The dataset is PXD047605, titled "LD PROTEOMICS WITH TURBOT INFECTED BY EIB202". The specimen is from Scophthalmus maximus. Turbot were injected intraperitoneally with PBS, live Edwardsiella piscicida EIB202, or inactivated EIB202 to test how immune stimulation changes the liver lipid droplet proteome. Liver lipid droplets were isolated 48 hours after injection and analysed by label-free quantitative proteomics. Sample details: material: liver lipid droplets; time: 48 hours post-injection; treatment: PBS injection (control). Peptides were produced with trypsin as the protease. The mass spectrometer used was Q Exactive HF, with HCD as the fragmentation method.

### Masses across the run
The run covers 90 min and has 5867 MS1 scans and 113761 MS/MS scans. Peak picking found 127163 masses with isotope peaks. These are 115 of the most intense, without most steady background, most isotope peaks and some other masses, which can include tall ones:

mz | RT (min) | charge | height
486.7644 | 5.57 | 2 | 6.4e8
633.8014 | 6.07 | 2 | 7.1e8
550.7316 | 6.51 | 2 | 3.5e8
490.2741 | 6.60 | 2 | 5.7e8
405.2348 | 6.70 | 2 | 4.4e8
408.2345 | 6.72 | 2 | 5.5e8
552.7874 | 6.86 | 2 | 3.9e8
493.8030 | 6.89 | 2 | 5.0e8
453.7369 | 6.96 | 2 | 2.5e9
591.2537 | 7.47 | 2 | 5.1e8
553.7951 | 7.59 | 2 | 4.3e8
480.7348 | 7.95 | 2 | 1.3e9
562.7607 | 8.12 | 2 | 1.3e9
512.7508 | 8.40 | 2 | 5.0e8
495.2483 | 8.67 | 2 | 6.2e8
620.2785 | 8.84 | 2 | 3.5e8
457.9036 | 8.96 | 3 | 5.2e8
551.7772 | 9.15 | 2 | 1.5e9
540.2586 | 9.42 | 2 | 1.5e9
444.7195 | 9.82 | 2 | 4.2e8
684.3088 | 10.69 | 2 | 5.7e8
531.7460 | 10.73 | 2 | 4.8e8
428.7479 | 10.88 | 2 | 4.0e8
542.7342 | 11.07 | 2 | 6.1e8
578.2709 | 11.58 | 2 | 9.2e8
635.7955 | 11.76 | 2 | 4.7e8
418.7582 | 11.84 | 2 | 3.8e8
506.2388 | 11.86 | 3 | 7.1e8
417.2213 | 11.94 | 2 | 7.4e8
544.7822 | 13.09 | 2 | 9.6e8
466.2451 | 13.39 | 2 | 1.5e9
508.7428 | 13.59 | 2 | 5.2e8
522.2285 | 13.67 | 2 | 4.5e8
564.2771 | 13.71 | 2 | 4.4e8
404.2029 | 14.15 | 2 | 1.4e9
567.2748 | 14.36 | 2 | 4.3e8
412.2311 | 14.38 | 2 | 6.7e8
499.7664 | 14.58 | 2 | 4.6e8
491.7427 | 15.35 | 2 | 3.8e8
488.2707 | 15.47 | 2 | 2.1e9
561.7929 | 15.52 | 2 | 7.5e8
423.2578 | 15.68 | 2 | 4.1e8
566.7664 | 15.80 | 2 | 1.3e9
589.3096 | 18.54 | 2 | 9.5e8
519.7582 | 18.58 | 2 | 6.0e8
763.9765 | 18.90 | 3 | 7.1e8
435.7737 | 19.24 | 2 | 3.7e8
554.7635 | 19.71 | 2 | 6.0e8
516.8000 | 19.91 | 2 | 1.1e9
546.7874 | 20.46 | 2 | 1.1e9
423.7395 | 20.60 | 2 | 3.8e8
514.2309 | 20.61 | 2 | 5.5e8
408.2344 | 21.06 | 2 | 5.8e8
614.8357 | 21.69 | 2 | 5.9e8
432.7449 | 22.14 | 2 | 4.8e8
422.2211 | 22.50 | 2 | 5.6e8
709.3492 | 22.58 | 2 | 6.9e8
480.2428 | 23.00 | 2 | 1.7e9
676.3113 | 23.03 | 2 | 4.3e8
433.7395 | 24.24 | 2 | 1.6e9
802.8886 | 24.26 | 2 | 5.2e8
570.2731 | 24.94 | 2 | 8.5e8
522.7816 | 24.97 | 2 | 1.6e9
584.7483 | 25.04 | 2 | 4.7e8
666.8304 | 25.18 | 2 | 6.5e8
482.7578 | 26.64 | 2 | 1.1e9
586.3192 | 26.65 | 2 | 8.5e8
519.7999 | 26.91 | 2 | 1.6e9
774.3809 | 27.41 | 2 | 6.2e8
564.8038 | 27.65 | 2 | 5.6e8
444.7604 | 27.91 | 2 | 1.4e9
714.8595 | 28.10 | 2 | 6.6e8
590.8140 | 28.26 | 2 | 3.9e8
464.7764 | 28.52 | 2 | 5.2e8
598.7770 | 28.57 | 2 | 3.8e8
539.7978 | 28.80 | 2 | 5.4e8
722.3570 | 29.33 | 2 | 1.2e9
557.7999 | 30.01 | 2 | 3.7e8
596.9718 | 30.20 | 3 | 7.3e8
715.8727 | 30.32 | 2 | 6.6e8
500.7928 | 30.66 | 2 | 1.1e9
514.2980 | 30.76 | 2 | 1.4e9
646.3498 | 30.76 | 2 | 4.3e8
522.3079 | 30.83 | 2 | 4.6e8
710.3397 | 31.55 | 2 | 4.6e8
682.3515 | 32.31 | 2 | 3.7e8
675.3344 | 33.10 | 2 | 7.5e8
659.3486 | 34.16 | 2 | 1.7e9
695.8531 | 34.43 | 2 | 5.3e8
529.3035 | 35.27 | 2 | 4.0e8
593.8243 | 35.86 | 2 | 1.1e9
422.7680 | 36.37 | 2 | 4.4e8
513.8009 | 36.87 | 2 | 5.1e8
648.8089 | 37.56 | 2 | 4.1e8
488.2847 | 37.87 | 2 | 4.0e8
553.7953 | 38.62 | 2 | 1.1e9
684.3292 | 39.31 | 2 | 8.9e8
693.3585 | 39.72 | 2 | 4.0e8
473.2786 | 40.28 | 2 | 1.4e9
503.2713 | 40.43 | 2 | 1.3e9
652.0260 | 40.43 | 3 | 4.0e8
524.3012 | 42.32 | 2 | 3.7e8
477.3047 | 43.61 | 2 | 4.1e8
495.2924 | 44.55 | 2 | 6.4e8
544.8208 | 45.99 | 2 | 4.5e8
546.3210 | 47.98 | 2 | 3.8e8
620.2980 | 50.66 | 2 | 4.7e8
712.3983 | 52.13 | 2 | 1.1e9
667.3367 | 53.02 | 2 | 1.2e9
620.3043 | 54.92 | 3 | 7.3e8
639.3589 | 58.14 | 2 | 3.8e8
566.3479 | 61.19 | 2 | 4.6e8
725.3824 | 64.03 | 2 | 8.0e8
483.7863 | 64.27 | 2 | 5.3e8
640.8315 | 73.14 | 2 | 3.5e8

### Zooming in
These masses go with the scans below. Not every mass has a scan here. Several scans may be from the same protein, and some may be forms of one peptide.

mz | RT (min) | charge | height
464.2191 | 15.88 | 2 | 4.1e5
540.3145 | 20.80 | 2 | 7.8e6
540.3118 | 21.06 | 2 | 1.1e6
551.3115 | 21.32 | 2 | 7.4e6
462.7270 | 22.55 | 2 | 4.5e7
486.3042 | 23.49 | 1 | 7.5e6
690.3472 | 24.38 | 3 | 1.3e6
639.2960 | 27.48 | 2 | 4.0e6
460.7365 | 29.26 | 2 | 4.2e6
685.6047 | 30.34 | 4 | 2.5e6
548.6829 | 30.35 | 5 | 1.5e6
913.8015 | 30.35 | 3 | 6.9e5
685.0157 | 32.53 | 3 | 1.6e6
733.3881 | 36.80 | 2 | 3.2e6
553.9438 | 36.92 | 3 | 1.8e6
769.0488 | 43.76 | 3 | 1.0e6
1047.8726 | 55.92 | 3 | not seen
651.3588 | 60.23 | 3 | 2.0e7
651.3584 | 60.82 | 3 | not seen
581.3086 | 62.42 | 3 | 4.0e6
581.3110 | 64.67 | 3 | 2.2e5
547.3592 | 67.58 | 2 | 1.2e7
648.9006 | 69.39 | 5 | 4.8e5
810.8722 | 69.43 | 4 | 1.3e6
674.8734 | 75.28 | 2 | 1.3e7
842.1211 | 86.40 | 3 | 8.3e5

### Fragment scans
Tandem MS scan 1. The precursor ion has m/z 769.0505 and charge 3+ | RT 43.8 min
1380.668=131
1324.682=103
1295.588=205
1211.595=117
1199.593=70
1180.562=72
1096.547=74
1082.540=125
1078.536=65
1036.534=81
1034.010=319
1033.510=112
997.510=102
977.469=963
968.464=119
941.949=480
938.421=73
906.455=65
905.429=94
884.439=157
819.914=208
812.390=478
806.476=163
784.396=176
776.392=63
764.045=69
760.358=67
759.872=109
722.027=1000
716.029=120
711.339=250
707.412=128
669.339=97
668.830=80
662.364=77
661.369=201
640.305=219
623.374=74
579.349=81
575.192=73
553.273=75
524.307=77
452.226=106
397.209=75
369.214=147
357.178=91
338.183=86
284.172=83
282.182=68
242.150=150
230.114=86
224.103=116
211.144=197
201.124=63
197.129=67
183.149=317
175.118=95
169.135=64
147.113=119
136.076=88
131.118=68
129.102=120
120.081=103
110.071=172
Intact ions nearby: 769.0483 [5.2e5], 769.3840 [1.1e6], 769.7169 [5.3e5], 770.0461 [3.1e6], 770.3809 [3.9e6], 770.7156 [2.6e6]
Assignments:
| m/z | ion |
|---|---|
| 175.118 | y1 +R |
| 452.226 | y4 +GYG |
| 553.273 | y5 +T |
| 640.305 | y6 +S |
| 711.339 | y7 +A |
| 812.390 | y8 +T |
| 197.129 | b2 +PV |
| 369.214 | b4 +AT |
| 579.349 | b6 +PI |
| 707.412 | b7 +Q |
| 806.476 | b8 +V |
| 1380.668 | b13 |
| 169.135 | a2 |
| 136.076 | immonium Y |
Leading candidate: PVATPIQVTQDDDITASTGYGR
ID confidence: 0.99

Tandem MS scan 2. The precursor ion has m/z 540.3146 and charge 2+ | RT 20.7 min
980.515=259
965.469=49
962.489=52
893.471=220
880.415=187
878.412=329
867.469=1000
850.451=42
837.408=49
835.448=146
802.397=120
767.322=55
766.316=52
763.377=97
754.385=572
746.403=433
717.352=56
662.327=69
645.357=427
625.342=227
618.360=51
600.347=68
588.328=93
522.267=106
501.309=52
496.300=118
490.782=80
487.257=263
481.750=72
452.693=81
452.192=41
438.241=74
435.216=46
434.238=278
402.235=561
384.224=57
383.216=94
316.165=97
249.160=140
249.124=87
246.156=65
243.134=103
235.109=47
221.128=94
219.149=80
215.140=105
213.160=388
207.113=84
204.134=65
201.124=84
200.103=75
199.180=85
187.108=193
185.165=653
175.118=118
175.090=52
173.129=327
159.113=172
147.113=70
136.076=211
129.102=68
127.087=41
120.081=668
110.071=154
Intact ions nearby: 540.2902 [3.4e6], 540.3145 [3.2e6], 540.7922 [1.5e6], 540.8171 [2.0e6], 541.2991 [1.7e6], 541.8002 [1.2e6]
Assignments:
| m/z | ion |
|---|---|
| 175.118 | y1 +R |
| 246.156 | y2 +A |
| 383.216 | y3 +H |
| 496.300 | y4 +L |
| 625.342 | y5 +E |
| 754.385 | y6 +E |
| 867.469 | y7 +I |
| 434.238 | y7 2+ |
| 490.782 | y8 2+ +I |
| 213.160 | b2 +VI |
| 185.165 | a2 |
| 110.071 | immonium H |
Leading candidate: VIIEELHAR
ID confidence: 0.99
Probable second peptide in the scan: VSFTGSVPTGK, charge 2, m/z 540.29; its peaks: y1 147.113, b2 187.108, y2 204.134, y4 402.235, y7 645.357, y8 746.403, y9 893.471

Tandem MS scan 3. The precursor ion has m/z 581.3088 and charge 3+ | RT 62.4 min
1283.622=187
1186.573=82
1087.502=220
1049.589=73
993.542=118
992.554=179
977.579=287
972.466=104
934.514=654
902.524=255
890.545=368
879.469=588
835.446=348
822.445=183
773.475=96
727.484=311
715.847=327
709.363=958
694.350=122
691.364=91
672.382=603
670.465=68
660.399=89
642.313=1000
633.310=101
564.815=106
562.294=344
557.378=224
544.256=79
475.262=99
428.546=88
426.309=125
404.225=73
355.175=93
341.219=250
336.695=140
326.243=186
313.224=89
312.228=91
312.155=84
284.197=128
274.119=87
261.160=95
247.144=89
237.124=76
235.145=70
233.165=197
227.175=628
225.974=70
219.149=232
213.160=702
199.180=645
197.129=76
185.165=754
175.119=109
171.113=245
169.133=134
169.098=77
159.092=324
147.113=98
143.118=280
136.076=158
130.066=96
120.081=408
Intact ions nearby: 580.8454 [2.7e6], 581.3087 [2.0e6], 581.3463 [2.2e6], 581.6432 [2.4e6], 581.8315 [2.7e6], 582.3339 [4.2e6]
Assignments:
| m/z | ion |
|---|---|
| 147.113 | y1 +K |
| 691.364 | y5 |
| 972.466 | y8 +GSH |
| 1087.502 | y9 +D |
| 544.256 | y9 2+ |
| 1186.573 | y10 +V |
| 1283.622 | y11 +P |
| 642.313 | y11 2+ |
| 715.847 | y12 2+ +F |
| 213.160 | b2 +VL |
| 312.228 | b3 +V |
| 633.310 | y11-H2O 2+ |
| 185.165 | a2 |
| 312.155 | internal PVD |
| 120.081 | immonium F |
| 159.092 | immonium W |
Leading candidate: VLVFPVDGSHWINMK
ID confidence: 0.99
Probable second peptide in the scan: GILGIFSAATGR, charge 2, m/z 581.83; its peaks: b2 171.113, y1 175.119, b3 284.197, b4 341.219, y4 404.225, y5 475.262, y6 562.294, y7 709.363, y8 822.445, y9 879.469, y10 992.554

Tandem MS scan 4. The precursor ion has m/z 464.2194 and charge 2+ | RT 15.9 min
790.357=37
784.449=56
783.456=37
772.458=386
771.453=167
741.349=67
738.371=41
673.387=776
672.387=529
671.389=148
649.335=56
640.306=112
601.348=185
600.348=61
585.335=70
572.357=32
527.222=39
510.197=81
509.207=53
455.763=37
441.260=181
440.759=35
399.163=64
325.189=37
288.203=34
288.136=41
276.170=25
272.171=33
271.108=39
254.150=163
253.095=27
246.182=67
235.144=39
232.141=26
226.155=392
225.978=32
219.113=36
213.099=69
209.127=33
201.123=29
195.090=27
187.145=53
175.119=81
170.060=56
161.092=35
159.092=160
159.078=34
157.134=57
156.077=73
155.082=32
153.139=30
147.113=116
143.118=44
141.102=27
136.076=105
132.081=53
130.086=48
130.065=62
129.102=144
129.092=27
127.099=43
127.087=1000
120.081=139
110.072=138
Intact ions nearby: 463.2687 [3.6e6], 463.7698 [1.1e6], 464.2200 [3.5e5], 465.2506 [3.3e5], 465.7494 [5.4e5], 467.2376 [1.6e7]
Assignments:
| m/z | ion |
|---|---|
| 156.077 | y1 +H |
| 213.099 | y2 +G |
| 399.163 | y4 +GE |
| 527.222 | y5 +Q |
| 640.306 | y6 +I |
| 741.349 | y7 +T |
| 288.136 | b2 +WT |
| 195.090 | y2-H2O |
| 509.207 | y5-H2O |
| 510.197 | y5-NH3 |
| 110.072 | immonium H |
| 159.092 | immonium W |
Leading candidate: WTIQGEGH
ID confidence: 0.90

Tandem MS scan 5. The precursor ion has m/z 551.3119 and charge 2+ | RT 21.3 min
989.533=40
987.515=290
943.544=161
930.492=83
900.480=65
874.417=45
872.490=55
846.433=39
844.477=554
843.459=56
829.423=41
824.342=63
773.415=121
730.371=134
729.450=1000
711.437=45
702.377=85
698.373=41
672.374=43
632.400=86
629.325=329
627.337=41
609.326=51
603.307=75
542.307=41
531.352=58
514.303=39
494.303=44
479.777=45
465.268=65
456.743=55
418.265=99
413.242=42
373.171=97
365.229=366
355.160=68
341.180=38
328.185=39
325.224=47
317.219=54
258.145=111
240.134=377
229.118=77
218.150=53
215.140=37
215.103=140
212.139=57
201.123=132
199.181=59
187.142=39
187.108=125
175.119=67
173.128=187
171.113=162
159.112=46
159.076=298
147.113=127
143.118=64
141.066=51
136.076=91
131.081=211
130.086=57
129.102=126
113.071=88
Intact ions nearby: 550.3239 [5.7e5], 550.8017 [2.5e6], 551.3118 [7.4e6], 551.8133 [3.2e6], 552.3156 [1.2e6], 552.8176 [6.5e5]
Assignments:
| m/z | ion |
|---|---|
| 147.113 | y1 +K |
| 218.150 | y2 +A |
| 317.219 | y3 +V |
| 418.265 | y4 +T |
| 531.352 | y5 +L |
| 632.400 | y6 +T |
| 729.450 | y7 +P |
| 365.229 | y7 2+ |
| 844.477 | y8 +D |
| 943.544 | y9 +V |
| 159.076 | b2 +GT |
| 258.145 | b3 +V |
| 373.171 | b4 +D |
| 129.102 | y1-H2O |
| 130.086 | y1-NH3 |
| 201.123 | y2-NH3 |
| 711.437 | y7-H2O |
| 141.066 | b2-H2O |
| 240.134 | b3-H2O |
| 355.160 | b4-H2O |
| 131.081 | a2 |
| 542.307 | precursor-H2O 2+ |
| 143.118 | internal VA-CO |
| 171.113 | internal VA |
| 187.108 | internal VD-CO |
| 187.142 | internal TL-CO |
| 215.103 | internal VD |
| 215.140 | internal TL |
| 413.242 | internal PTLT |
Leading candidate: GTVDPTLTVAK
ID confidence: 0.99
Probable second peptide in the scan: IDVAVEAAAGGK, charge 2, m/z 550.80; its peaks: b2 229.118, b3 328.185, y7 603.307, b6 627.337, b7 698.373, y8 702.377, y9 773.415, y10 872.490, y11 987.515

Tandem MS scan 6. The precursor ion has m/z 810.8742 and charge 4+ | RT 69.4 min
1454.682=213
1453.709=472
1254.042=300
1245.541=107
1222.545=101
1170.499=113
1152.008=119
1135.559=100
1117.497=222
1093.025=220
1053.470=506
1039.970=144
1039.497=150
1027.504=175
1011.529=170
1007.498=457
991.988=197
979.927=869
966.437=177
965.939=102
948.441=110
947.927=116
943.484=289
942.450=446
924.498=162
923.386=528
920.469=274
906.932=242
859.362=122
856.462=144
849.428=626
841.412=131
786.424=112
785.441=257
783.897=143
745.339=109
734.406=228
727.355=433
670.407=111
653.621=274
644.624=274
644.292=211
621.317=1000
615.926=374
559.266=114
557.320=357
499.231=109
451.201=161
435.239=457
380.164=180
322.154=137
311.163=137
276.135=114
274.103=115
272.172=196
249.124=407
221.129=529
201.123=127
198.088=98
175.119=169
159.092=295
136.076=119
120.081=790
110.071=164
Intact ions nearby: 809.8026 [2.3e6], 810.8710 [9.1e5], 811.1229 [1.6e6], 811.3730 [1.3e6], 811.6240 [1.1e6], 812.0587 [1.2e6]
Assignments:
| m/z | ion |
|---|---|
| 175.119 | y1 +R |
| 322.154 | y2 +M[Oxidation] |
| 435.239 | y3 +L |
| 621.317 | y4 +W |
| 311.163 | y4 2+ |
| 734.406 | y5 +I |
| 849.428 | y6 +D |
| 920.469 | y7 +A |
| 1007.498 | y8 +S |
| 1135.559 | y9 +Q |
| 499.231 | b4 |
| 1170.499 | b10 |
| 923.386 | b15 2+ |
| 615.926 | b15 3+ |
| 979.927 | b16 2+ +L |
| 653.621 | b16 3+ |
| 1053.470 | b17 2+ +F |
| 1117.497 | b18 2+ +Q |
| 745.339 | b18 3+ |
| 1254.042 | b21 2+ +SAD |
| 557.320 | y4-CH4SO |
| 670.407 | y5-CH4SO |
| 1152.008 | b19-H2O 2+ |
| 1245.541 | b21-NH3 2+ |
| 274.103 | internal SAD |
| 276.135 | internal FQ |
| 110.071 | immonium H |
| 120.081 | immonium F |
| 136.076 | immonium Y |
| 159.092 | immonium W |
Leading candidate: DFVHQHFGSDVHYM[Oxidation]ELFQSADIWLM[Oxidation]R
ID confidence: 0.99

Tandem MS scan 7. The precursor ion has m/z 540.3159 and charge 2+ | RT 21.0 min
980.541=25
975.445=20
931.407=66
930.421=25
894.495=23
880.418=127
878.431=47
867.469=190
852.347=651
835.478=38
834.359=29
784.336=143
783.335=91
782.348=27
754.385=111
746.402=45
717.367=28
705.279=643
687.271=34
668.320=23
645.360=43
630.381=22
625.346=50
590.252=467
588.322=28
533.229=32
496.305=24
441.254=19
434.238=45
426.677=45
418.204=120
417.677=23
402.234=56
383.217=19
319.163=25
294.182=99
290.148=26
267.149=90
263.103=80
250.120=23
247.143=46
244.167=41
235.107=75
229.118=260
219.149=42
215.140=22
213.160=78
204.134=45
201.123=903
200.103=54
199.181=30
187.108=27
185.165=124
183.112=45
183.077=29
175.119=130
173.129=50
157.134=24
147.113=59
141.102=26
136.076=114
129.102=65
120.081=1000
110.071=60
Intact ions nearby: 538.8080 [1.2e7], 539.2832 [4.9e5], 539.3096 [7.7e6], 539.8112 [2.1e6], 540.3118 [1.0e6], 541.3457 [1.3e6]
Same precursor as scan 2 and at about the same time. Shared peaks include scan 2's b2, y1, y3, y4, y5, y6, y7 and y7 2+.
Assignments:
| m/z | ion |
|---|---|
| 175.119 | y1 +R |
| 383.217 | y3 +HA |
| 496.305 | y4 +L |
| 625.346 | y5 +E |
| 754.385 | y6 +E |
| 867.469 | y7 +I |
| 434.238 | y7 2+ |
| 213.160 | b2 +VI |
| 185.165 | a2 |
| 110.071 | immonium H |
Leading candidate: VIIEELHAR
ID confidence: 0.90
Probable second peptide in the scan: DLFDGDQDR, charge 2, m/z 540.73; its peaks: b2 229.118, y2 290.148, y3 418.204, y4 533.229, y5 590.252, y6 705.279, y7 852.347

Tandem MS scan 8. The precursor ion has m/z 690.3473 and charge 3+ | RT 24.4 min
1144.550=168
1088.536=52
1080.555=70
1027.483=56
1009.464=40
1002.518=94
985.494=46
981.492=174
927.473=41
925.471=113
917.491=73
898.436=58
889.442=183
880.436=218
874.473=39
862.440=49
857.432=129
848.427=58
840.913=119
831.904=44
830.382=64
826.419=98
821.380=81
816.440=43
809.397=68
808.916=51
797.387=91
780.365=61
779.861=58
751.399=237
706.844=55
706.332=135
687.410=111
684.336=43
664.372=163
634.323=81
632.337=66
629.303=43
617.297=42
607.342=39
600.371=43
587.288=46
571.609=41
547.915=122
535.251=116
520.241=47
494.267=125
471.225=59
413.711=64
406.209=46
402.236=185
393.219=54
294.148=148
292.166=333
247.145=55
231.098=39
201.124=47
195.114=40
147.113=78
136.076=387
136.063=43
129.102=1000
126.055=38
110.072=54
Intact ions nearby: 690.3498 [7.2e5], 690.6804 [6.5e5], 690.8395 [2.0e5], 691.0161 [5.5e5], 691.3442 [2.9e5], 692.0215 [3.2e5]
Assignments:
| m/z | ion |
|---|---|
| 147.113 | y1 +K |
| 294.148 | y2 +M[Oxidation] |
| 393.219 | y3 +V |
| 494.267 | y4 +T |
| 607.342 | y5 +L |
| 664.372 | y6 +G |
| 751.399 | y7 +S |
| 880.436 | y8 +E |
| 981.492 | y9 +T |
| 1144.550 | y10 +Y |
| 840.913 | y15 2+ |
| 889.442 | y16 2+ +P |
| 292.166 | b2 +YK |
| 195.114 | b3 2+ +P |
| 826.419 | b7 |
| 413.711 | b7 2+ |
| 925.471 | b8 +V |
| 1088.536 | b9 +Y |
| 129.102 | y1-H2O |
| 600.371 | y6-CH4SO |
| 862.440 | y8-H2O |
| 917.491 | y9-CH4SO |
| 1080.555 | y10-CH4SO |
| 808.916 | y15-CH4SO 2+ |
| 831.904 | y15-H2O 2+ |
| 809.397 | b7-NH3 |
| 779.861 | b14-NH3 2+ |
| 684.336 | precursor-H2O 3+ |
| 201.124 | internal TV |
| 231.098 | internal TE |
| 406.209 | internal PPPN |
| 535.251 | internal PPPNE |
| 634.323 | internal PPPNEV |
| 136.076 | immonium Y |
| 780.365 | b14-NH3 2+ isotope |
Leading candidate: YKPPPNEVYTESGLTVM[Oxidation]K
ID confidence: 0.99

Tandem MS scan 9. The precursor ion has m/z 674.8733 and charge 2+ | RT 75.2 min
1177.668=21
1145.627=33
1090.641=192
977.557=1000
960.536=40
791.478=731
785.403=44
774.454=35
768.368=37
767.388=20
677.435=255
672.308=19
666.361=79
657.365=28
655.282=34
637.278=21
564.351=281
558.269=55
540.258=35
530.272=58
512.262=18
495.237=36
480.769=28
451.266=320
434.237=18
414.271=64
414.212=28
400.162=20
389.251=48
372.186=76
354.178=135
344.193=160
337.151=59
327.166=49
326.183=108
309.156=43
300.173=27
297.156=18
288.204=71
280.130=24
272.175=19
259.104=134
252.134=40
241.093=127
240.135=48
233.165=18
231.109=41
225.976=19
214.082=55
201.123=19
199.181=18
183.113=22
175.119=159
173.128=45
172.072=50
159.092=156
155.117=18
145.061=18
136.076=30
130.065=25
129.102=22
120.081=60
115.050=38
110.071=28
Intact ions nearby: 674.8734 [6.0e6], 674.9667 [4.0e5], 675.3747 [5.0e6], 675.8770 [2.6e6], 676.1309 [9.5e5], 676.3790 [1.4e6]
Assignments:
| m/z | ion |
|---|---|
| 175.119 | y1 +R |
| 288.204 | y2 +L |
| 451.266 | y3 +Y |
| 564.351 | y4 +I |
| 677.435 | y5 +L |
| 791.478 | y6 +N |
| 977.557 | y7 +W |
| 1090.641 | y8 +L |
| 1177.668 | y9 +S |
| 115.050 | b2 +GG |
| 172.072 | b3 +G |
| 259.104 | b4 +S |
| 372.186 | b5 +L |
| 558.269 | b6 +W |
| 672.308 | b7 +N |
| 434.237 | y3-NH3 |
| 774.454 | y6-NH3 |
| 960.536 | y7-NH3 |
| 480.769 | y7-NH3 2+ |
| 241.093 | b4-H2O |
| 354.178 | b5-H2O |
| 540.258 | b6-H2O |
| 655.282 | b7-NH3 |
| 767.388 | b8-H2O |
| 768.368 | b8-NH3 |
| 231.109 | a4 |
| 344.193 | a5 |
| 530.272 | a6 |
| 666.361 | precursor-NH3 2+ |
| 145.061 | internal GS |
| 173.128 | internal SL-CO |
| 183.113 | internal SL-H2O |
| 201.123 | internal SL |
| 272.175 | internal LW-CO |
| 300.173 | internal LW |
| 414.212 | internal LWN |
| 136.076 | immonium Y |
| 159.092 | immonium W |
Leading candidate: GGGSLWNLIYLR
ID confidence: 0.99

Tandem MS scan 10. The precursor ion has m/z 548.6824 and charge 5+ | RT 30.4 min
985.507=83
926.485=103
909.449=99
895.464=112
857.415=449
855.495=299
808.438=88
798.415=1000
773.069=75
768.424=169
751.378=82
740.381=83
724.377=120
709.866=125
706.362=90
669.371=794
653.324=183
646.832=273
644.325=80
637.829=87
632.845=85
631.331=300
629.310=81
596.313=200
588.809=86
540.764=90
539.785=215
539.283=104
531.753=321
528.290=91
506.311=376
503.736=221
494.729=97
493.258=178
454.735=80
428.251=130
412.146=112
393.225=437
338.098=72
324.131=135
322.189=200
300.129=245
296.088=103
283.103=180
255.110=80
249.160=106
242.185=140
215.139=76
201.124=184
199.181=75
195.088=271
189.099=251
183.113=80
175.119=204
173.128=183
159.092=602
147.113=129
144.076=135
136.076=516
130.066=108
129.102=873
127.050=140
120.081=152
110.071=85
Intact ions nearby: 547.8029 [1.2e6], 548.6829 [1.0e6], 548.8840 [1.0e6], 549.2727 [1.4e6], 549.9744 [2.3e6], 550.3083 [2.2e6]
Assignments:
| m/z | ion |
|---|---|
| 147.113 | y1 +K |
| 857.415 | y7 |
| 985.507 | y8 +K |
| 493.258 | y8 2+ |
| 724.377 | y11 2+ +WYI |
| 706.362 | y17 3+ |
| 773.069 | y19 3+ +TV |
| 195.088 | b2 +GH |
| 324.131 | b3 +E |
| 596.313 | b11 2+ |
| 646.832 | b12 2+ +T |
| 129.102 | y1-H2O |
| 637.829 | b12-H2O 2+ |
| 110.071 | immonium H |
| 136.076 | immonium Y |
| 159.092 | immonium W |
Leading candidate: GHEVTVLRPSDTWYIKPESPHYK
ID confidence: 0.90

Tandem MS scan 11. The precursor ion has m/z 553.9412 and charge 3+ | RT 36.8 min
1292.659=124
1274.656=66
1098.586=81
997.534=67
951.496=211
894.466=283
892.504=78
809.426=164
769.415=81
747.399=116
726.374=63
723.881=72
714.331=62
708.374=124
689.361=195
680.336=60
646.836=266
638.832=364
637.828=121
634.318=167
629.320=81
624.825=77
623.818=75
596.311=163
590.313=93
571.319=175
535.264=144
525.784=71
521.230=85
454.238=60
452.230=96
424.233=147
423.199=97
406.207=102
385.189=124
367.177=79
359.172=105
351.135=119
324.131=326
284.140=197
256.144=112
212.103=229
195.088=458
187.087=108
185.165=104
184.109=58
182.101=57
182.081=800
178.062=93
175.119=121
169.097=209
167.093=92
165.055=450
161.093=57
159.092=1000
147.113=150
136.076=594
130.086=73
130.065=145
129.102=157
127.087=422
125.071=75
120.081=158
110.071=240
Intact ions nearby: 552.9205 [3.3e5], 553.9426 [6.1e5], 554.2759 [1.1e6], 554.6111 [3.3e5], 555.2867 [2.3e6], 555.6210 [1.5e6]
Relative to scan 10, the neutral mass is about 1079.57 Da lighter. Shared peaks include that scan's b2, b3, b11 2+ and b12 2+.
Assignments:
| m/z | ion |
|---|---|
| 182.081 | y1 +Y |
| 195.088 | b2 +GH |
| 324.131 | b3 +E |
| 423.199 | b4 +V |
| 212.103 | b4 2+ |
| 892.504 | b8 |
| 596.311 | b11 2+ +PSD |
| 1292.659 | b12 +T |
| 646.836 | b12 2+ |
| 1274.656 | b12-H2O |
| 637.828 | b12-H2O 2+ |
| 167.093 | a2 |
| 110.071 | immonium H |
| 136.076 | immonium Y |
| 159.092 | immonium W |
Leading candidate: GHEVTVLRPSDTWY
ID confidence: 0.99

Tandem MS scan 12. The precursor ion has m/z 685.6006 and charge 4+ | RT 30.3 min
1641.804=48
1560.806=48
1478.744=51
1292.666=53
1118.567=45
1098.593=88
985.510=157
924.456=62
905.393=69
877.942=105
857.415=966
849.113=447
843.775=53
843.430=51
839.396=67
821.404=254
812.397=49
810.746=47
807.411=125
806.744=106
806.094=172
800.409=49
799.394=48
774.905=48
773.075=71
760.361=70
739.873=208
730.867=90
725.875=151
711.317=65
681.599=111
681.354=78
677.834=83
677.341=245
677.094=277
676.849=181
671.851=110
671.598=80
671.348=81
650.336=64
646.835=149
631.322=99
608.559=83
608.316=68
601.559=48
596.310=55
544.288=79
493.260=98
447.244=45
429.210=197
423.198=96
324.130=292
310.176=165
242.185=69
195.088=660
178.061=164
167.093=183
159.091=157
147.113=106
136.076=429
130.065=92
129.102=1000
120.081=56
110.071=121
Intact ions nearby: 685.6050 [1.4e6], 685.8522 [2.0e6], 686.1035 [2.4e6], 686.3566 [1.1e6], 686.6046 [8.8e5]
The same neutral mass as scan 10, in a different charge state and at about the same time. Shared peaks include scan 10's b3, b11 2+, b12 2+, y1, y7, y8, y8 2+ and y19 3+.
Assignments:
| m/z | ion |
|---|---|
| 147.113 | y1 +K |
| 310.176 | y2 +Y |
| 544.288 | y4 +PH |
| 631.322 | y5 +S |
| 760.361 | y6 +E |
| 857.415 | y7 +P |
| 429.210 | y7 2+ |
| 985.510 | y8 +K |
| 493.260 | y8 2+ |
| 1098.593 | y9 +I |
| 924.456 | y15 2+ |
| 773.075 | y19 3+ |
| 806.094 | y20 3+ +V |
| 849.113 | y21 3+ +E |
| 671.348 | y22 4+ +H |
| 195.088 | b2 +GH |
| 324.130 | b3 +E |
| 423.198 | b4 +V |
| 596.310 | b11 2+ |
| 1292.666 | b12 +T |
| 646.835 | b12 2+ |
| 1478.744 | b13 +W |
| 739.873 | b13 2+ |
| 1641.804 | b14 +Y |
| 821.404 | b14 2+ |
| 877.942 | b15 2+ +I |
| 810.746 | b21 3+ |
| 129.102 | y1-H2O |
| 730.867 | b13-H2O 2+ |
| 812.397 | b14-H2O 2+ |
| 167.093 | a2 |
| 242.185 | internal IK |
| 110.071 | immonium H |
| 136.076 | immonium Y |
| 159.091 | immonium W |
| 671.598 | y22 4+ isotope |
| 671.851 | y22 4+ 2nd isotope |
Leading candidate: GHEVTVLRPSDTWYIKPESPHYK
ID confidence: 0.99

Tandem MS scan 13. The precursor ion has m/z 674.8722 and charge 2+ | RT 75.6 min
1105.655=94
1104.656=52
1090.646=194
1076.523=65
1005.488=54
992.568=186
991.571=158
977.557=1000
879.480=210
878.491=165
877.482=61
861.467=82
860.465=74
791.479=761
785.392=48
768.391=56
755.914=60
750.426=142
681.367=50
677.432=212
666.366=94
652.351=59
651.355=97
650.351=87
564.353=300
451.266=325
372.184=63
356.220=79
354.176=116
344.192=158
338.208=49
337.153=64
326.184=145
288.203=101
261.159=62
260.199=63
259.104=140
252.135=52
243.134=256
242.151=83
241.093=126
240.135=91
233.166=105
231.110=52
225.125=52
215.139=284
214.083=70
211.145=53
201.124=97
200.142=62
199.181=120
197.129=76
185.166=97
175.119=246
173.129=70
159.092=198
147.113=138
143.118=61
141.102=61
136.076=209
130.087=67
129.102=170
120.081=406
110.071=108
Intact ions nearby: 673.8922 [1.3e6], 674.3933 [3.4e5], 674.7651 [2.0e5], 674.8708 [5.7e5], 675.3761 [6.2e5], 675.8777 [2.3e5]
Same precursor as scan 9 and at about the same time. Shared peaks include scan 9's y1, y2, y3, y4, y5, y6, y7 and y8.
Assignments:
| m/z | ion |
|---|---|
| 175.119 | y1 +R |
| 288.203 | y2 +L |
| 451.266 | y3 +Y |
| 564.353 | y4 +I |
| 677.432 | y5 +L |
| 791.479 | y6 +N |
| 977.557 | y7 +W |
| 1090.646 | y8 +L |
| 259.104 | b4 |
| 372.184 | b5 +L |
| 785.392 | b8 +WNL |
| 241.093 | b4-H2O |
| 354.176 | b5-H2O |
| 231.110 | a4 |
| 344.192 | a5 |
| 666.366 | precursor-NH3 2+ |
| 173.129 | internal SL-CO |
| 201.124 | internal SL |
| 136.076 | immonium Y |
| 159.092 | immonium W |
Leading candidate: GGGSLWNLIYLR
ID confidence: 0.99

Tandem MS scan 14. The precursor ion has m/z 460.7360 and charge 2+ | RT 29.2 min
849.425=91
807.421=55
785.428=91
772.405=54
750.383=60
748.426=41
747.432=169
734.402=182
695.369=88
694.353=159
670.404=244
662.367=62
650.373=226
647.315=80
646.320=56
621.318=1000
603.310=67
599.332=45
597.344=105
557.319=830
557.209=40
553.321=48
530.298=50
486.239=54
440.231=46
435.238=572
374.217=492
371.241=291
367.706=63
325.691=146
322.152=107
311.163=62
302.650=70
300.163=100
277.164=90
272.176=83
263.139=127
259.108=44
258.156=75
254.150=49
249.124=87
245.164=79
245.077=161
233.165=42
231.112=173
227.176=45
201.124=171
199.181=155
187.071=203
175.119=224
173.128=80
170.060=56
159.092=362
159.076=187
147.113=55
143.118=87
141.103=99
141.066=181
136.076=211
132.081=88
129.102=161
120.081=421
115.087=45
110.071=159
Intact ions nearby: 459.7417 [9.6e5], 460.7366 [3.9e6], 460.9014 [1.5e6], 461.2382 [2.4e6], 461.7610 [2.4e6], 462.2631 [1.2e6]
Against scan 6, the neutral mass is about 2320.01 Da lighter. Recurring here: that scan's y1, y2, y3, y4, y4 2+, y5 and y6.
Assignments:
| m/z | ion |
|---|---|
| 175.119 | y1 +R |
| 322.152 | y2 +M[Oxidation] |
| 435.238 | y3 +L |
| 621.318 | y4 +W |
| 311.163 | y4 2+ |
| 734.402 | y5 +I |
| 367.706 | y5 2+ |
| 849.425 | y6 +D |
| 187.071 | b2 +AD |
| 486.239 | b4 +IW |
| 258.156 | y2-CH4SO |
| 371.241 | y3-CH4SO |
| 557.319 | y4-CH4SO |
| 603.310 | y4-H2O |
| 302.650 | y4-NH3 2+ |
| 670.404 | y5-CH4SO |
| 785.428 | y6-CH4SO |
| 159.076 | a2 |
| 159.092 | immonium W |
Leading candidate: ADIWLM[Oxidation]R
ID confidence: 0.80
Alternatives: ADLWLM[Oxidation]R (0.20)
These differ only by I and L, which have the same mass.

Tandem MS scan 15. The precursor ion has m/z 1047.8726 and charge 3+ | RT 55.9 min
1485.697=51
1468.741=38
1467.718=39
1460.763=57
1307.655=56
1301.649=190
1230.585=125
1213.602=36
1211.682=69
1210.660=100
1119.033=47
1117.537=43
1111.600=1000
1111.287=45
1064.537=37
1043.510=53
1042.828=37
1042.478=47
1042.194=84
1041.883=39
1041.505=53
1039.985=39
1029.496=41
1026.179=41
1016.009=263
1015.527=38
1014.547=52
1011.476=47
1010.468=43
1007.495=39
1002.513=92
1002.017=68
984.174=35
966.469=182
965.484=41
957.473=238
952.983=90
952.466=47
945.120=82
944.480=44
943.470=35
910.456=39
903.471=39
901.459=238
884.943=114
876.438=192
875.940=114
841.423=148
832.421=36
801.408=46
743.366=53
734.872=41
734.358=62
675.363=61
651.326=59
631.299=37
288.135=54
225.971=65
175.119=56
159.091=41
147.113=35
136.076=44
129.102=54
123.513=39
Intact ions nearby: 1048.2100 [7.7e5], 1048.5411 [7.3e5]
Assignments:
| m/z | ion |
|---|---|
| 147.113 | y1 +K |
| 675.363 | y6 |
| 901.459 | y8 +PE |
| 1014.547 | y9 +L |
| 1111.600 | y10 +P |
| 1210.660 | y11 +V |
| 1460.763 | y13 +SY |
| 288.135 | b2 +WT |
| 1117.537 | b10 |
| 1230.585 | b11 +I |
| 1301.649 | b12 +A |
| 651.326 | b12 2+ |
| 1485.697 | b14 +PS |
| 743.366 | b14 2+ |
| 841.423 | b16 2+ +PV |
| 884.943 | b17 2+ +S |
| 966.469 | b18 2+ +Y |
| 1016.009 | b19 2+ +V |
| 1064.537 | b20 2+ +P |
| 129.102 | y1-H2O |
| 1467.718 | b14-H2O |
| 734.358 | b14-H2O 2+ |
| 832.421 | b16-H2O 2+ |
| 875.940 | b17-H2O 2+ |
| 876.438 | b17-NH3 2+ |
| 957.473 | b18-H2O 2+ |
| 1007.495 | b19-NH3 2+ |
| 1041.883 | precursor-H2O 3+ |
| 1042.194 | precursor-NH3 3+ |
| 136.076 | immonium Y |
| 159.091 | immonium W |
Leading candidate: WTIQGEGHHAIAPSPVSYVPLPEAQLTDK
ID confidence: 0.90

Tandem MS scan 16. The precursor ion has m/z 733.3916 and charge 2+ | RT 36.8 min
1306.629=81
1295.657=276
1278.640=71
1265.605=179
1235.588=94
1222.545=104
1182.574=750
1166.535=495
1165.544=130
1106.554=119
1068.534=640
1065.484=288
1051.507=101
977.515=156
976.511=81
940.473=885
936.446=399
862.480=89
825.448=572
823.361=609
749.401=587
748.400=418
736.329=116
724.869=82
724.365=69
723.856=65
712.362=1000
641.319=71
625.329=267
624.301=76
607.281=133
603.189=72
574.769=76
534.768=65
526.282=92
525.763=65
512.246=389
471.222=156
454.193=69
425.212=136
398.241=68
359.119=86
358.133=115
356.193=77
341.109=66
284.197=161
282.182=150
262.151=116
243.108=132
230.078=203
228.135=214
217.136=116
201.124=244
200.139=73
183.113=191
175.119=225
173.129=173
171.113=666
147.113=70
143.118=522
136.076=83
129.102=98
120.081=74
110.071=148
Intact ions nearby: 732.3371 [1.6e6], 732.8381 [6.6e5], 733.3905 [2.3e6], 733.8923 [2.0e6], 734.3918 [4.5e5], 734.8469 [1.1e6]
Assignments:
| m/z | ion |
|---|---|
| 175.119 | y1 +R |
| 262.151 | y2 +S |
| 425.212 | y3 +Y |
| 512.246 | y4 +S |
| 625.329 | y5 +L |
| 712.362 | y6 +S |
| 825.448 | y7 +I |
| 940.473 | y8 +D |
| 1068.534 | y9 +Q |
| 534.768 | y9 2+ |
| 1182.574 | y10 +N |
| 1295.657 | y11 +L |
| 171.113 | b2 +AV |
| 284.197 | b3 +L |
| 398.241 | b4 +N |
| 641.319 | b6 +QD |
| 1051.507 | y9-NH3 |
| 525.763 | y9-H2O 2+ |
| 1165.544 | y10-NH3 |
| 1278.640 | y11-NH3 |
| 624.301 | b6-NH3 |
| 143.118 | a2 |
| 724.869 | precursor-NH3 2+ |
| 200.139 | internal LN-CO |
| 228.135 | internal LN |
| 243.108 | internal NQ |
| 356.193 | internal LNQ |
| 358.133 | internal NQD |
| 471.222 | internal LNQD |
| 136.076 | immonium Y |
Leading candidate: AVLNQDISLSYSR
ID confidence: 0.90
Probable second peptide in the scan: VTVTEISEMDSVR, charge 2, m/z 733.36; its peaks: b2 201.124, y6 736.329, y7 823.361, y8 936.446, y9 1065.484, y10 1166.535, y11 1265.605

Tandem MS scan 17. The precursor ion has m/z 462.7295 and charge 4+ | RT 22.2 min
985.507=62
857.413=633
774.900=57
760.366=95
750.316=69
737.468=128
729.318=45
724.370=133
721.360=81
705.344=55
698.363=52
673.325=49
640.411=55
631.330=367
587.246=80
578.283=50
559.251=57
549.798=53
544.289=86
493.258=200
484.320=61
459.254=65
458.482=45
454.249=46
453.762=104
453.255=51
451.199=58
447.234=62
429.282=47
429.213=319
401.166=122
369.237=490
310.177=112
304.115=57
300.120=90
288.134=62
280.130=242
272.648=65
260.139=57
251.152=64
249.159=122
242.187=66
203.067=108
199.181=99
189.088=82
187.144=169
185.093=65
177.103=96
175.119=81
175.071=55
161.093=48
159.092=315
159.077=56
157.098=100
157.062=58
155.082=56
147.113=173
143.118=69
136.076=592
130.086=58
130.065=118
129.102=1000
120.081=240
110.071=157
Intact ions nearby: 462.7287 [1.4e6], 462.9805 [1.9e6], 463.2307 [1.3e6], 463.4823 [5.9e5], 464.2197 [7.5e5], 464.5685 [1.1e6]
Against scan 12, this peptide measures about 891.48 Da lighter. The peaks in common include that scan's y2, y4, y5, y6, y7, y7 2+, y8 and y8 2+. Shifted by that mass: scan 12's b13 to 587.246 (b5 here), b14 to 750.316 (b6 here).
Assignments:
| m/z | ion |
|---|---|
| 147.113 | y1 +K |
| 310.177 | y2 +Y |
| 447.234 | y3 +H |
| 544.289 | y4 +P |
| 272.648 | y4 2+ |
| 631.330 | y5 +S |
| 760.366 | y6 +E |
| 857.413 | y7 +P |
| 429.213 | y7 2+ |
| 985.507 | y8 +K |
| 493.258 | y8 2+ |
| 549.798 | y9 2+ +I |
| 724.370 | y11 2+ +WY |
| 774.900 | y12 2+ +T |
| 185.093 | b2 +PS |
| 300.120 | b3 +D |
| 401.166 | b4 +T |
| 587.246 | b5 +W |
| 750.316 | b6 +Y |
| 129.102 | y1-H2O |
| 130.086 | y1-NH3 |
| 157.098 | a2 |
| 559.251 | a5 |
| 458.482 | precursor-NH3 4+ |
| 175.071 | internal SD-CO |
| 203.067 | internal SD |
| 242.187 | internal IK |
| 260.139 | internal TW-CO |
| 288.134 | internal TW |
| 304.115 | internal SDT |
| 451.199 | internal TWY |
| 110.071 | immonium H |
| 136.076 | immonium Y |
| 159.092 | immonium W |
Leading candidate: PSDTWYIKPESPHYK
ID confidence: 0.99

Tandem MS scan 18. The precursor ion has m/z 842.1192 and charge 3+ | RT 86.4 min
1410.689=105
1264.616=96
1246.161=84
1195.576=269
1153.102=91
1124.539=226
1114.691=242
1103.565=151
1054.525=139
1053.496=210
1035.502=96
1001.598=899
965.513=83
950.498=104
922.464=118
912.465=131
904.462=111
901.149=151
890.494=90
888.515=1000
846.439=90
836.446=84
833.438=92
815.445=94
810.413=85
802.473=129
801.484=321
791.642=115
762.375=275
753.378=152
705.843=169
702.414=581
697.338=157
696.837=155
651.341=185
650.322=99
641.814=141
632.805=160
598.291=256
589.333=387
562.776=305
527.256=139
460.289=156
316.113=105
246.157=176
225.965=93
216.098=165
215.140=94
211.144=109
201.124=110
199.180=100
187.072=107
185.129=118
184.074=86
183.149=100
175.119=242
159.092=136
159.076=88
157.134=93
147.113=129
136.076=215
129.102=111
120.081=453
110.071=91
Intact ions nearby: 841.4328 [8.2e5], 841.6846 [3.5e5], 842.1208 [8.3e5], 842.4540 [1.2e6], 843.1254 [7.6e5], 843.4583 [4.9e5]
Assignments:
| m/z | ion |
|---|---|
| 175.119 | y1 +R |
| 246.157 | y2 +A |
| 460.289 | y4 +TL |
| 589.333 | y5 +E |
| 702.414 | y6 +L |
| 801.484 | y7 +V |
| 888.515 | y8 +S |
| 1001.598 | y9 +L |
| 1114.691 | y10 +L |
| 185.129 | b2 +AL |
| 651.341 | b6 |
| 922.464 | b9 +PSS |
| 1053.496 | b10 +M |
| 527.256 | b10 2+ |
| 1124.539 | b11 +A |
| 562.776 | b11 2+ |
| 1195.576 | b12 +A |
| 598.291 | b12 2+ |
| 641.814 | b13 2+ +S |
| 1410.689 | b14 +Q |
| 705.843 | b14 2+ |
| 762.375 | b15 2+ +L |
| 1054.525 | y20-H2O 2+ |
| 904.462 | b9-H2O |
| 1035.502 | b10-H2O |
| 1264.616 | b13-H2O |
| 632.805 | b13-H2O 2+ |
| 696.837 | b14-H2O 2+ |
| 697.338 | b14-NH3 2+ |
| 753.378 | b15-H2O 2+ |
| 810.413 | b16-NH3 2+ |
| 157.134 | a2 |
| 836.446 | precursor-NH3 3+ |
| 159.076 | internal AS |
| 201.124 | internal LS |
| 215.140 | internal LT |
| 216.098 | internal SQ |
| 110.071 | immonium H |
Leading candidate: ALTLHDPSSMAASQLLSVLETLAR
ID confidence: 0.99

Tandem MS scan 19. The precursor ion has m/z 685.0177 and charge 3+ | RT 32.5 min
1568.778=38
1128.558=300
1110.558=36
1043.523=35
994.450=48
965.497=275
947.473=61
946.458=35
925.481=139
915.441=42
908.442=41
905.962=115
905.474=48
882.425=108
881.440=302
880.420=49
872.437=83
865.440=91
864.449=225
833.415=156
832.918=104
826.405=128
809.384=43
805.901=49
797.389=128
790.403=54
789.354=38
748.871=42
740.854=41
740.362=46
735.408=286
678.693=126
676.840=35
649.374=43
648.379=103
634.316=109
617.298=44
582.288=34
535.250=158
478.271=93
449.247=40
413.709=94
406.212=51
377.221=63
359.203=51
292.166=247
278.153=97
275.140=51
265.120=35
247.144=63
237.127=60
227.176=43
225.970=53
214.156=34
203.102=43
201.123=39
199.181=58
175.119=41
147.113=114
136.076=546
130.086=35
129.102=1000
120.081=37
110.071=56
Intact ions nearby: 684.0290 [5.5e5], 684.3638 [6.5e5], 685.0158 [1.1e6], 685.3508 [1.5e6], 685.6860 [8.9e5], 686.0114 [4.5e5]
Relative to scan 8, this peptide measures about 15.99 Da lighter. Recurring here: scan 8's b2, b7, b7 2+, b8 and y1. Shifted by that mass: scan 8's y2 to 278.153, y3 to 377.221, y4 to 478.271, y6 to 648.379, y7 to 735.408.
Assignments:
| m/z | ion |
|---|---|
| 147.113 | y1 +K |
| 278.153 | y2 +M |
| 377.221 | y3 +V |
| 478.271 | y4 +T |
| 648.379 | y6 +GL |
| 735.408 | y7 +S |
| 864.449 | y8 +E |
| 965.497 | y9 +T |
| 1128.558 | y10 +Y |
| 832.918 | y15 2+ |
| 881.440 | y16 2+ +P |
| 292.166 | b2 +YK |
| 826.405 | b7 |
| 413.709 | b7 2+ |
| 925.481 | b8 +V |
| 129.102 | y1-H2O |
| 130.086 | y1-NH3 |
| 359.203 | y7-H2O 2+ |
| 1110.558 | y10-H2O |
| 872.437 | y16-H2O 2+ |
| 275.140 | b2-NH3 |
| 809.384 | b7-NH3 |
| 201.123 | internal TV |
| 265.120 | internal YT |
| 535.250 | internal PPPNE |
| 634.316 | internal PPPNEV |
| 136.076 | immonium Y |
| 833.415 | y15 2+ isotope |
Leading candidate: YKPPPNEVYTESGLTVMK
ID confidence: 0.99

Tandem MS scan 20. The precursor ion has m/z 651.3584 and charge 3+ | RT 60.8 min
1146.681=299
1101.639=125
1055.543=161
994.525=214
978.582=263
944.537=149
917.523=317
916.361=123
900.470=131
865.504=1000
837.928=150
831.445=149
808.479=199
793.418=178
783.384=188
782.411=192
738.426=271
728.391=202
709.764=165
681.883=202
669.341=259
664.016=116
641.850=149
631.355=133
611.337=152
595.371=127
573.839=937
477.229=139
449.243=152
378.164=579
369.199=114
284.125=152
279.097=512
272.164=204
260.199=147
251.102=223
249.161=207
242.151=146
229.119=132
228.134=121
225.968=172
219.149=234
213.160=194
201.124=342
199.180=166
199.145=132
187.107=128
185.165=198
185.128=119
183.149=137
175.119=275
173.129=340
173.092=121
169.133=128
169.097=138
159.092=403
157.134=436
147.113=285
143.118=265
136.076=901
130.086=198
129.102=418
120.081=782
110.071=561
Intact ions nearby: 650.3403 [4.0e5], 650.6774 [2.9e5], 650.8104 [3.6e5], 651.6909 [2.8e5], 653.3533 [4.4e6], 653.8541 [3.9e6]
Assignments:
| m/z | ion |
|---|---|
| 175.119 | y1 +R |
| 369.199 | y3 +GH |
| 595.371 | y5 +LL |
| 808.479 | y8 +GGV |
| 865.504 | y9 +G |
| 978.582 | y10 +I |
| 1146.681 | y12 +PA |
| 573.839 | y12 2+ |
| 631.355 | y13 2+ +D |
| 681.883 | y14 2+ +T |
| 738.426 | y15 2+ +L |
| 279.097 | b2 +YD |
| 378.164 | b3 +V |
| 477.229 | b4 +V |
| 251.102 | a2 |
| 449.243 | a4 |
| 157.134 | internal AI-CO |
| 169.097 | internal PA |
| 185.128 | internal AI |
| 185.165 | internal VL-CO |
| 199.145 | internal VV |
| 213.160 | internal VL |
| 228.134 | internal IGG |
| 242.151 | internal AIG |
| 284.125 | internal DPA |
| 110.071 | immonium H |
| 136.076 | immonium Y |
Leading candidate: YDVVLTDPAIGGGVLLGHR
ID confidence: 0.99

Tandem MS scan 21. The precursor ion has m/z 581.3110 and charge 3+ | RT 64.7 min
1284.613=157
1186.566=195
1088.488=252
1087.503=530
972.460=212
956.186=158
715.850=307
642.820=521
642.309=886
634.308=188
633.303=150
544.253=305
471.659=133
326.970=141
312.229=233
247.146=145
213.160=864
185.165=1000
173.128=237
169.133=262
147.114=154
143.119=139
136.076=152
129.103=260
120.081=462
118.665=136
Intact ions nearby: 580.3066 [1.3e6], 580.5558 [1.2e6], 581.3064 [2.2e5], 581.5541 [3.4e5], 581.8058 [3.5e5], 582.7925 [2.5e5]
The same precursor as scan 3, but 2 min later. Shared peaks include that scan's b3, y1, y8, y9, y9 2+, y10, y11 2+ and y12 2+.
Assignments:
| m/z | ion |
|---|---|
| 147.114 | y1 +K |
| 972.460 | y8 |
| 1087.503 | y9 +D |
| 544.253 | y9 2+ |
| 1186.566 | y10 +V |
| 642.309 | y11 2+ +P |
| 715.850 | y12 2+ +F |
| 213.160 | b2 +VL |
| 312.229 | b3 +V |
| 129.103 | y1-H2O |
| 633.303 | y11-H2O 2+ |
| 185.165 | a2 |
| 247.146 | internal VF |
| 120.081 | immonium F |
Leading candidate: VLVFPVDGSHWINMK
ID confidence: 0.99

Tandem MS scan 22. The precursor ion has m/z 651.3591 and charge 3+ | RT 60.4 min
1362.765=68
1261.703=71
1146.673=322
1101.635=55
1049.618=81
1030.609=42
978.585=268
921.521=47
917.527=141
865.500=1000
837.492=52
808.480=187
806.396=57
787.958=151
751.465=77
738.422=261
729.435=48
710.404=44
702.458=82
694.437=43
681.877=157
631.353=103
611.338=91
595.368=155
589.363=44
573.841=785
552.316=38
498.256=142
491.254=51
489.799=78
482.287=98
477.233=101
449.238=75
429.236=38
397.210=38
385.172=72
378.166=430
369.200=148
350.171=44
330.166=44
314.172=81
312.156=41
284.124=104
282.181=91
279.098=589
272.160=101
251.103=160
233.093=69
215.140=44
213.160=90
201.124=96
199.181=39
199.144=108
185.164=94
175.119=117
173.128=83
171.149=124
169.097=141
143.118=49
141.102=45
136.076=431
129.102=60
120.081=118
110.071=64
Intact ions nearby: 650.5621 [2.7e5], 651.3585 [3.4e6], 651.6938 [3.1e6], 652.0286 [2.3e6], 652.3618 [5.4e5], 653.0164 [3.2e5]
Same precursor as scan 20 and at about the same time. The peaks in common include that scan's y8, y9, y10, y12, y12 2+, y13 2+, y14 2+ and y15 2+.
Assignments:
| m/z | ion |
|---|---|
| 175.119 | y1 +R |
| 369.200 | y3 +GH |
| 482.287 | y4 +L |
| 595.368 | y5 +L |
| 694.437 | y6 +V |
| 751.465 | y7 +G |
| 808.480 | y8 +G |
| 865.500 | y9 +G |
| 978.585 | y10 +I |
| 489.799 | y10 2+ |
| 1049.618 | y11 +A |
| 1146.673 | y12 +P |
| 573.841 | y12 2+ |
| 1261.703 | y13 +D |
| 631.353 | y13 2+ |
| 1362.765 | y14 +T |
| 681.877 | y14 2+ |
| 738.422 | y15 2+ +L |
| 787.958 | y16 2+ +V |
| 837.492 | y17 2+ +V |
| 279.098 | b2 +YD |
| 378.166 | b3 +V |
| 477.233 | b4 +V |
| 806.396 | b7 +LTD |
| 251.103 | a2 |
| 350.171 | a3 |
| 449.238 | a4 |
| 141.102 | internal PA-CO |
| 169.097 | internal PA |
| 171.149 | internal VV-CO |
| 185.164 | internal VL-CO |
| 199.144 | internal VV |
| 213.160 | internal VL |
| 215.140 | internal LT |
| 282.181 | internal PAI |
| 284.124 | internal DPA |
| 312.156 | internal LTD-H2O |
| 314.172 | internal DVV |
| 330.166 | internal LTD |
| 385.172 | internal TDPA |
| 397.210 | internal DPAI |
| 429.236 | internal VLTD |
| 110.071 | immonium H |
| 136.076 | immonium Y |
Leading candidate: YDVVLTDPAIGGGVLLGHR
ID confidence: 0.99

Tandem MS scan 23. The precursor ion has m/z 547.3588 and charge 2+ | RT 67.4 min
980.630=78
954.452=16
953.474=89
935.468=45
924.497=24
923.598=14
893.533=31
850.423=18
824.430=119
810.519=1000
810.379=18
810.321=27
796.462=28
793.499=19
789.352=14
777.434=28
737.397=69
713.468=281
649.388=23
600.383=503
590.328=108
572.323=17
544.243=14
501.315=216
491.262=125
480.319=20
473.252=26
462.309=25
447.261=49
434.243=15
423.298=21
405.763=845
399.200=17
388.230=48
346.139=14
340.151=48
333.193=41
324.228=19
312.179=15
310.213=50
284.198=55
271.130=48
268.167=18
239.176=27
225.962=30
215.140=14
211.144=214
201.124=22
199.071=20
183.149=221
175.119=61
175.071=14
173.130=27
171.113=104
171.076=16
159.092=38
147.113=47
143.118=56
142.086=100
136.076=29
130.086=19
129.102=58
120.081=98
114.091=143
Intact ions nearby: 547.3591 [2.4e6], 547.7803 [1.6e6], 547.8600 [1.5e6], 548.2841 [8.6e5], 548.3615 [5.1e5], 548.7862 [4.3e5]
Assignments:
| m/z | ion |
|---|---|
| 175.119 | y1 +R |
| 388.230 | y3 +NV |
| 501.315 | y4 +L |
| 600.383 | y5 +V |
| 713.468 | y6 +L |
| 810.519 | y7 +P |
| 405.763 | y7 2+ |
| 923.598 | y8 +L |
| 462.309 | y8 2+ |
| 980.630 | y9 +G |
| 171.113 | b2 +LG |
| 284.198 | b3 +L |
| 793.499 | y7-NH3 |
| 143.118 | a2 |
| 183.149 | internal LP-CO |
| 211.144 | internal LP |
| 268.167 | internal GLP |
| 310.213 | internal PLV |
| 324.228 | internal LPL |
| 423.298 | internal LPLV |
Leading candidate: LGLPLVLNVR
ID confidence: 0.99

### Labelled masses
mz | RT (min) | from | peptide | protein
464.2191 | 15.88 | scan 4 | WTIQGEGH | Putative complement C5 (A0A2U9BVQ3)
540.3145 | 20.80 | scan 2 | VIIEELHAR | Putative complement C5 (A0A2U9BVQ3)
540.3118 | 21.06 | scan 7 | VIIEELHAR | Putative complement C5 (A0A2U9BVQ3)
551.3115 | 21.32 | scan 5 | GTVDPTLTVAK | Putative complement C5 (A0A2U9BVQ3)
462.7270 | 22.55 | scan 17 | PSDTWYIKPESPHYK | Putative complement C5 (A0A2U9BVQ3)
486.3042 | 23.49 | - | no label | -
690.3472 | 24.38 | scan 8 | YKPPPNEVYTESGLTVM[Oxidation]K | Putative complement C5 (A0A2U9BVQ3)
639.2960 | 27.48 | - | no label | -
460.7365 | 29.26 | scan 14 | ADIWLM[Oxidation]R (I or L uncertain) | Putative complement C5 (A0A2U9BVQ3)
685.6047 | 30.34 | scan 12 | GHEVTVLRPSDTWYIKPESPHYK | Putative complement C5 (A0A2U9BVQ3)
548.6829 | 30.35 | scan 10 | GHEVTVLRPSDTWYIKPESPHYK | Putative complement C5 (A0A2U9BVQ3)
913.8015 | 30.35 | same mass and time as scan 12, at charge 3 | GHEVTVLRPSDTWYIKPESPHYK | Putative complement C5 (A0A2U9BVQ3)
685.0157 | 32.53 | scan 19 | YKPPPNEVYTESGLTVMK | Putative complement C5 (A0A2U9BVQ3)
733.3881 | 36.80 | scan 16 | AVLNQDISLSYSR | Putative complement C5 (A0A2U9BVQ3)
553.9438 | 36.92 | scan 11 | GHEVTVLRPSDTWY | Putative complement C5 (A0A2U9BVQ3)
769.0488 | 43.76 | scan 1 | PVATPIQVTQDDDITASTGYGR | Putative complement C5 (A0A2U9BVQ3)
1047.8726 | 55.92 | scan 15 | WTIQGEGHHAIAPSPVSYVPLPEAQLTDK | Putative complement C5 (A0A2U9BVQ3)
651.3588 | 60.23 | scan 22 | YDVVLTDPAIGGGVLLGHR | Putative complement C5 (A0A2U9BVQ3)
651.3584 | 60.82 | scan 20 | YDVVLTDPAIGGGVLLGHR | Putative complement C5 (A0A2U9BVQ3)
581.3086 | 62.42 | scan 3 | VLVFPVDGSHWINMK | Putative complement C5 (A0A2U9BVQ3)
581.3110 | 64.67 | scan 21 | VLVFPVDGSHWINMK | Putative complement C5 (A0A2U9BVQ3)
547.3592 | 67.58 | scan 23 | LGLPLVLNVR | Putative complement C5 (A0A2U9BVQ3)
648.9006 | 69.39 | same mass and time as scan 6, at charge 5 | DFVHQHFGSDVHYM[Oxidation]ELFQSADIWLM[Oxidation]R | Putative complement C5 (A0A2U9BVQ3)
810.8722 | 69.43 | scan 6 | DFVHQHFGSDVHYM[Oxidation]ELFQSADIWLM[Oxidation]R | Putative complement C5 (A0A2U9BVQ3)
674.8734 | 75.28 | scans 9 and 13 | GGGSLWNLIYLR | Putative complement C5 (A0A2U9BVQ3)
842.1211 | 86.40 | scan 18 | ALTLHDPSSMAASQLLSVLETLAR | Putative complement C5 (A0A2U9BVQ3)

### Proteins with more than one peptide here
- Scans 1, 2, 3, 4, 5, 6, 7, 8, 9, 10, 11, 12, 13, 14, 15, 16, 17, 18, 19, 20, 21, 22 and 23: 17 peptides of Putative complement C5 (SMAX5B_015239, A0A2U9BVQ3). These scans cover residues 1431-1454, 1544-1556, 1570-1591, 1642-1659, 1771-1781, 1849-1895, 1923-1934, 1970-2027 and 2057-2082 of its 2529 residues.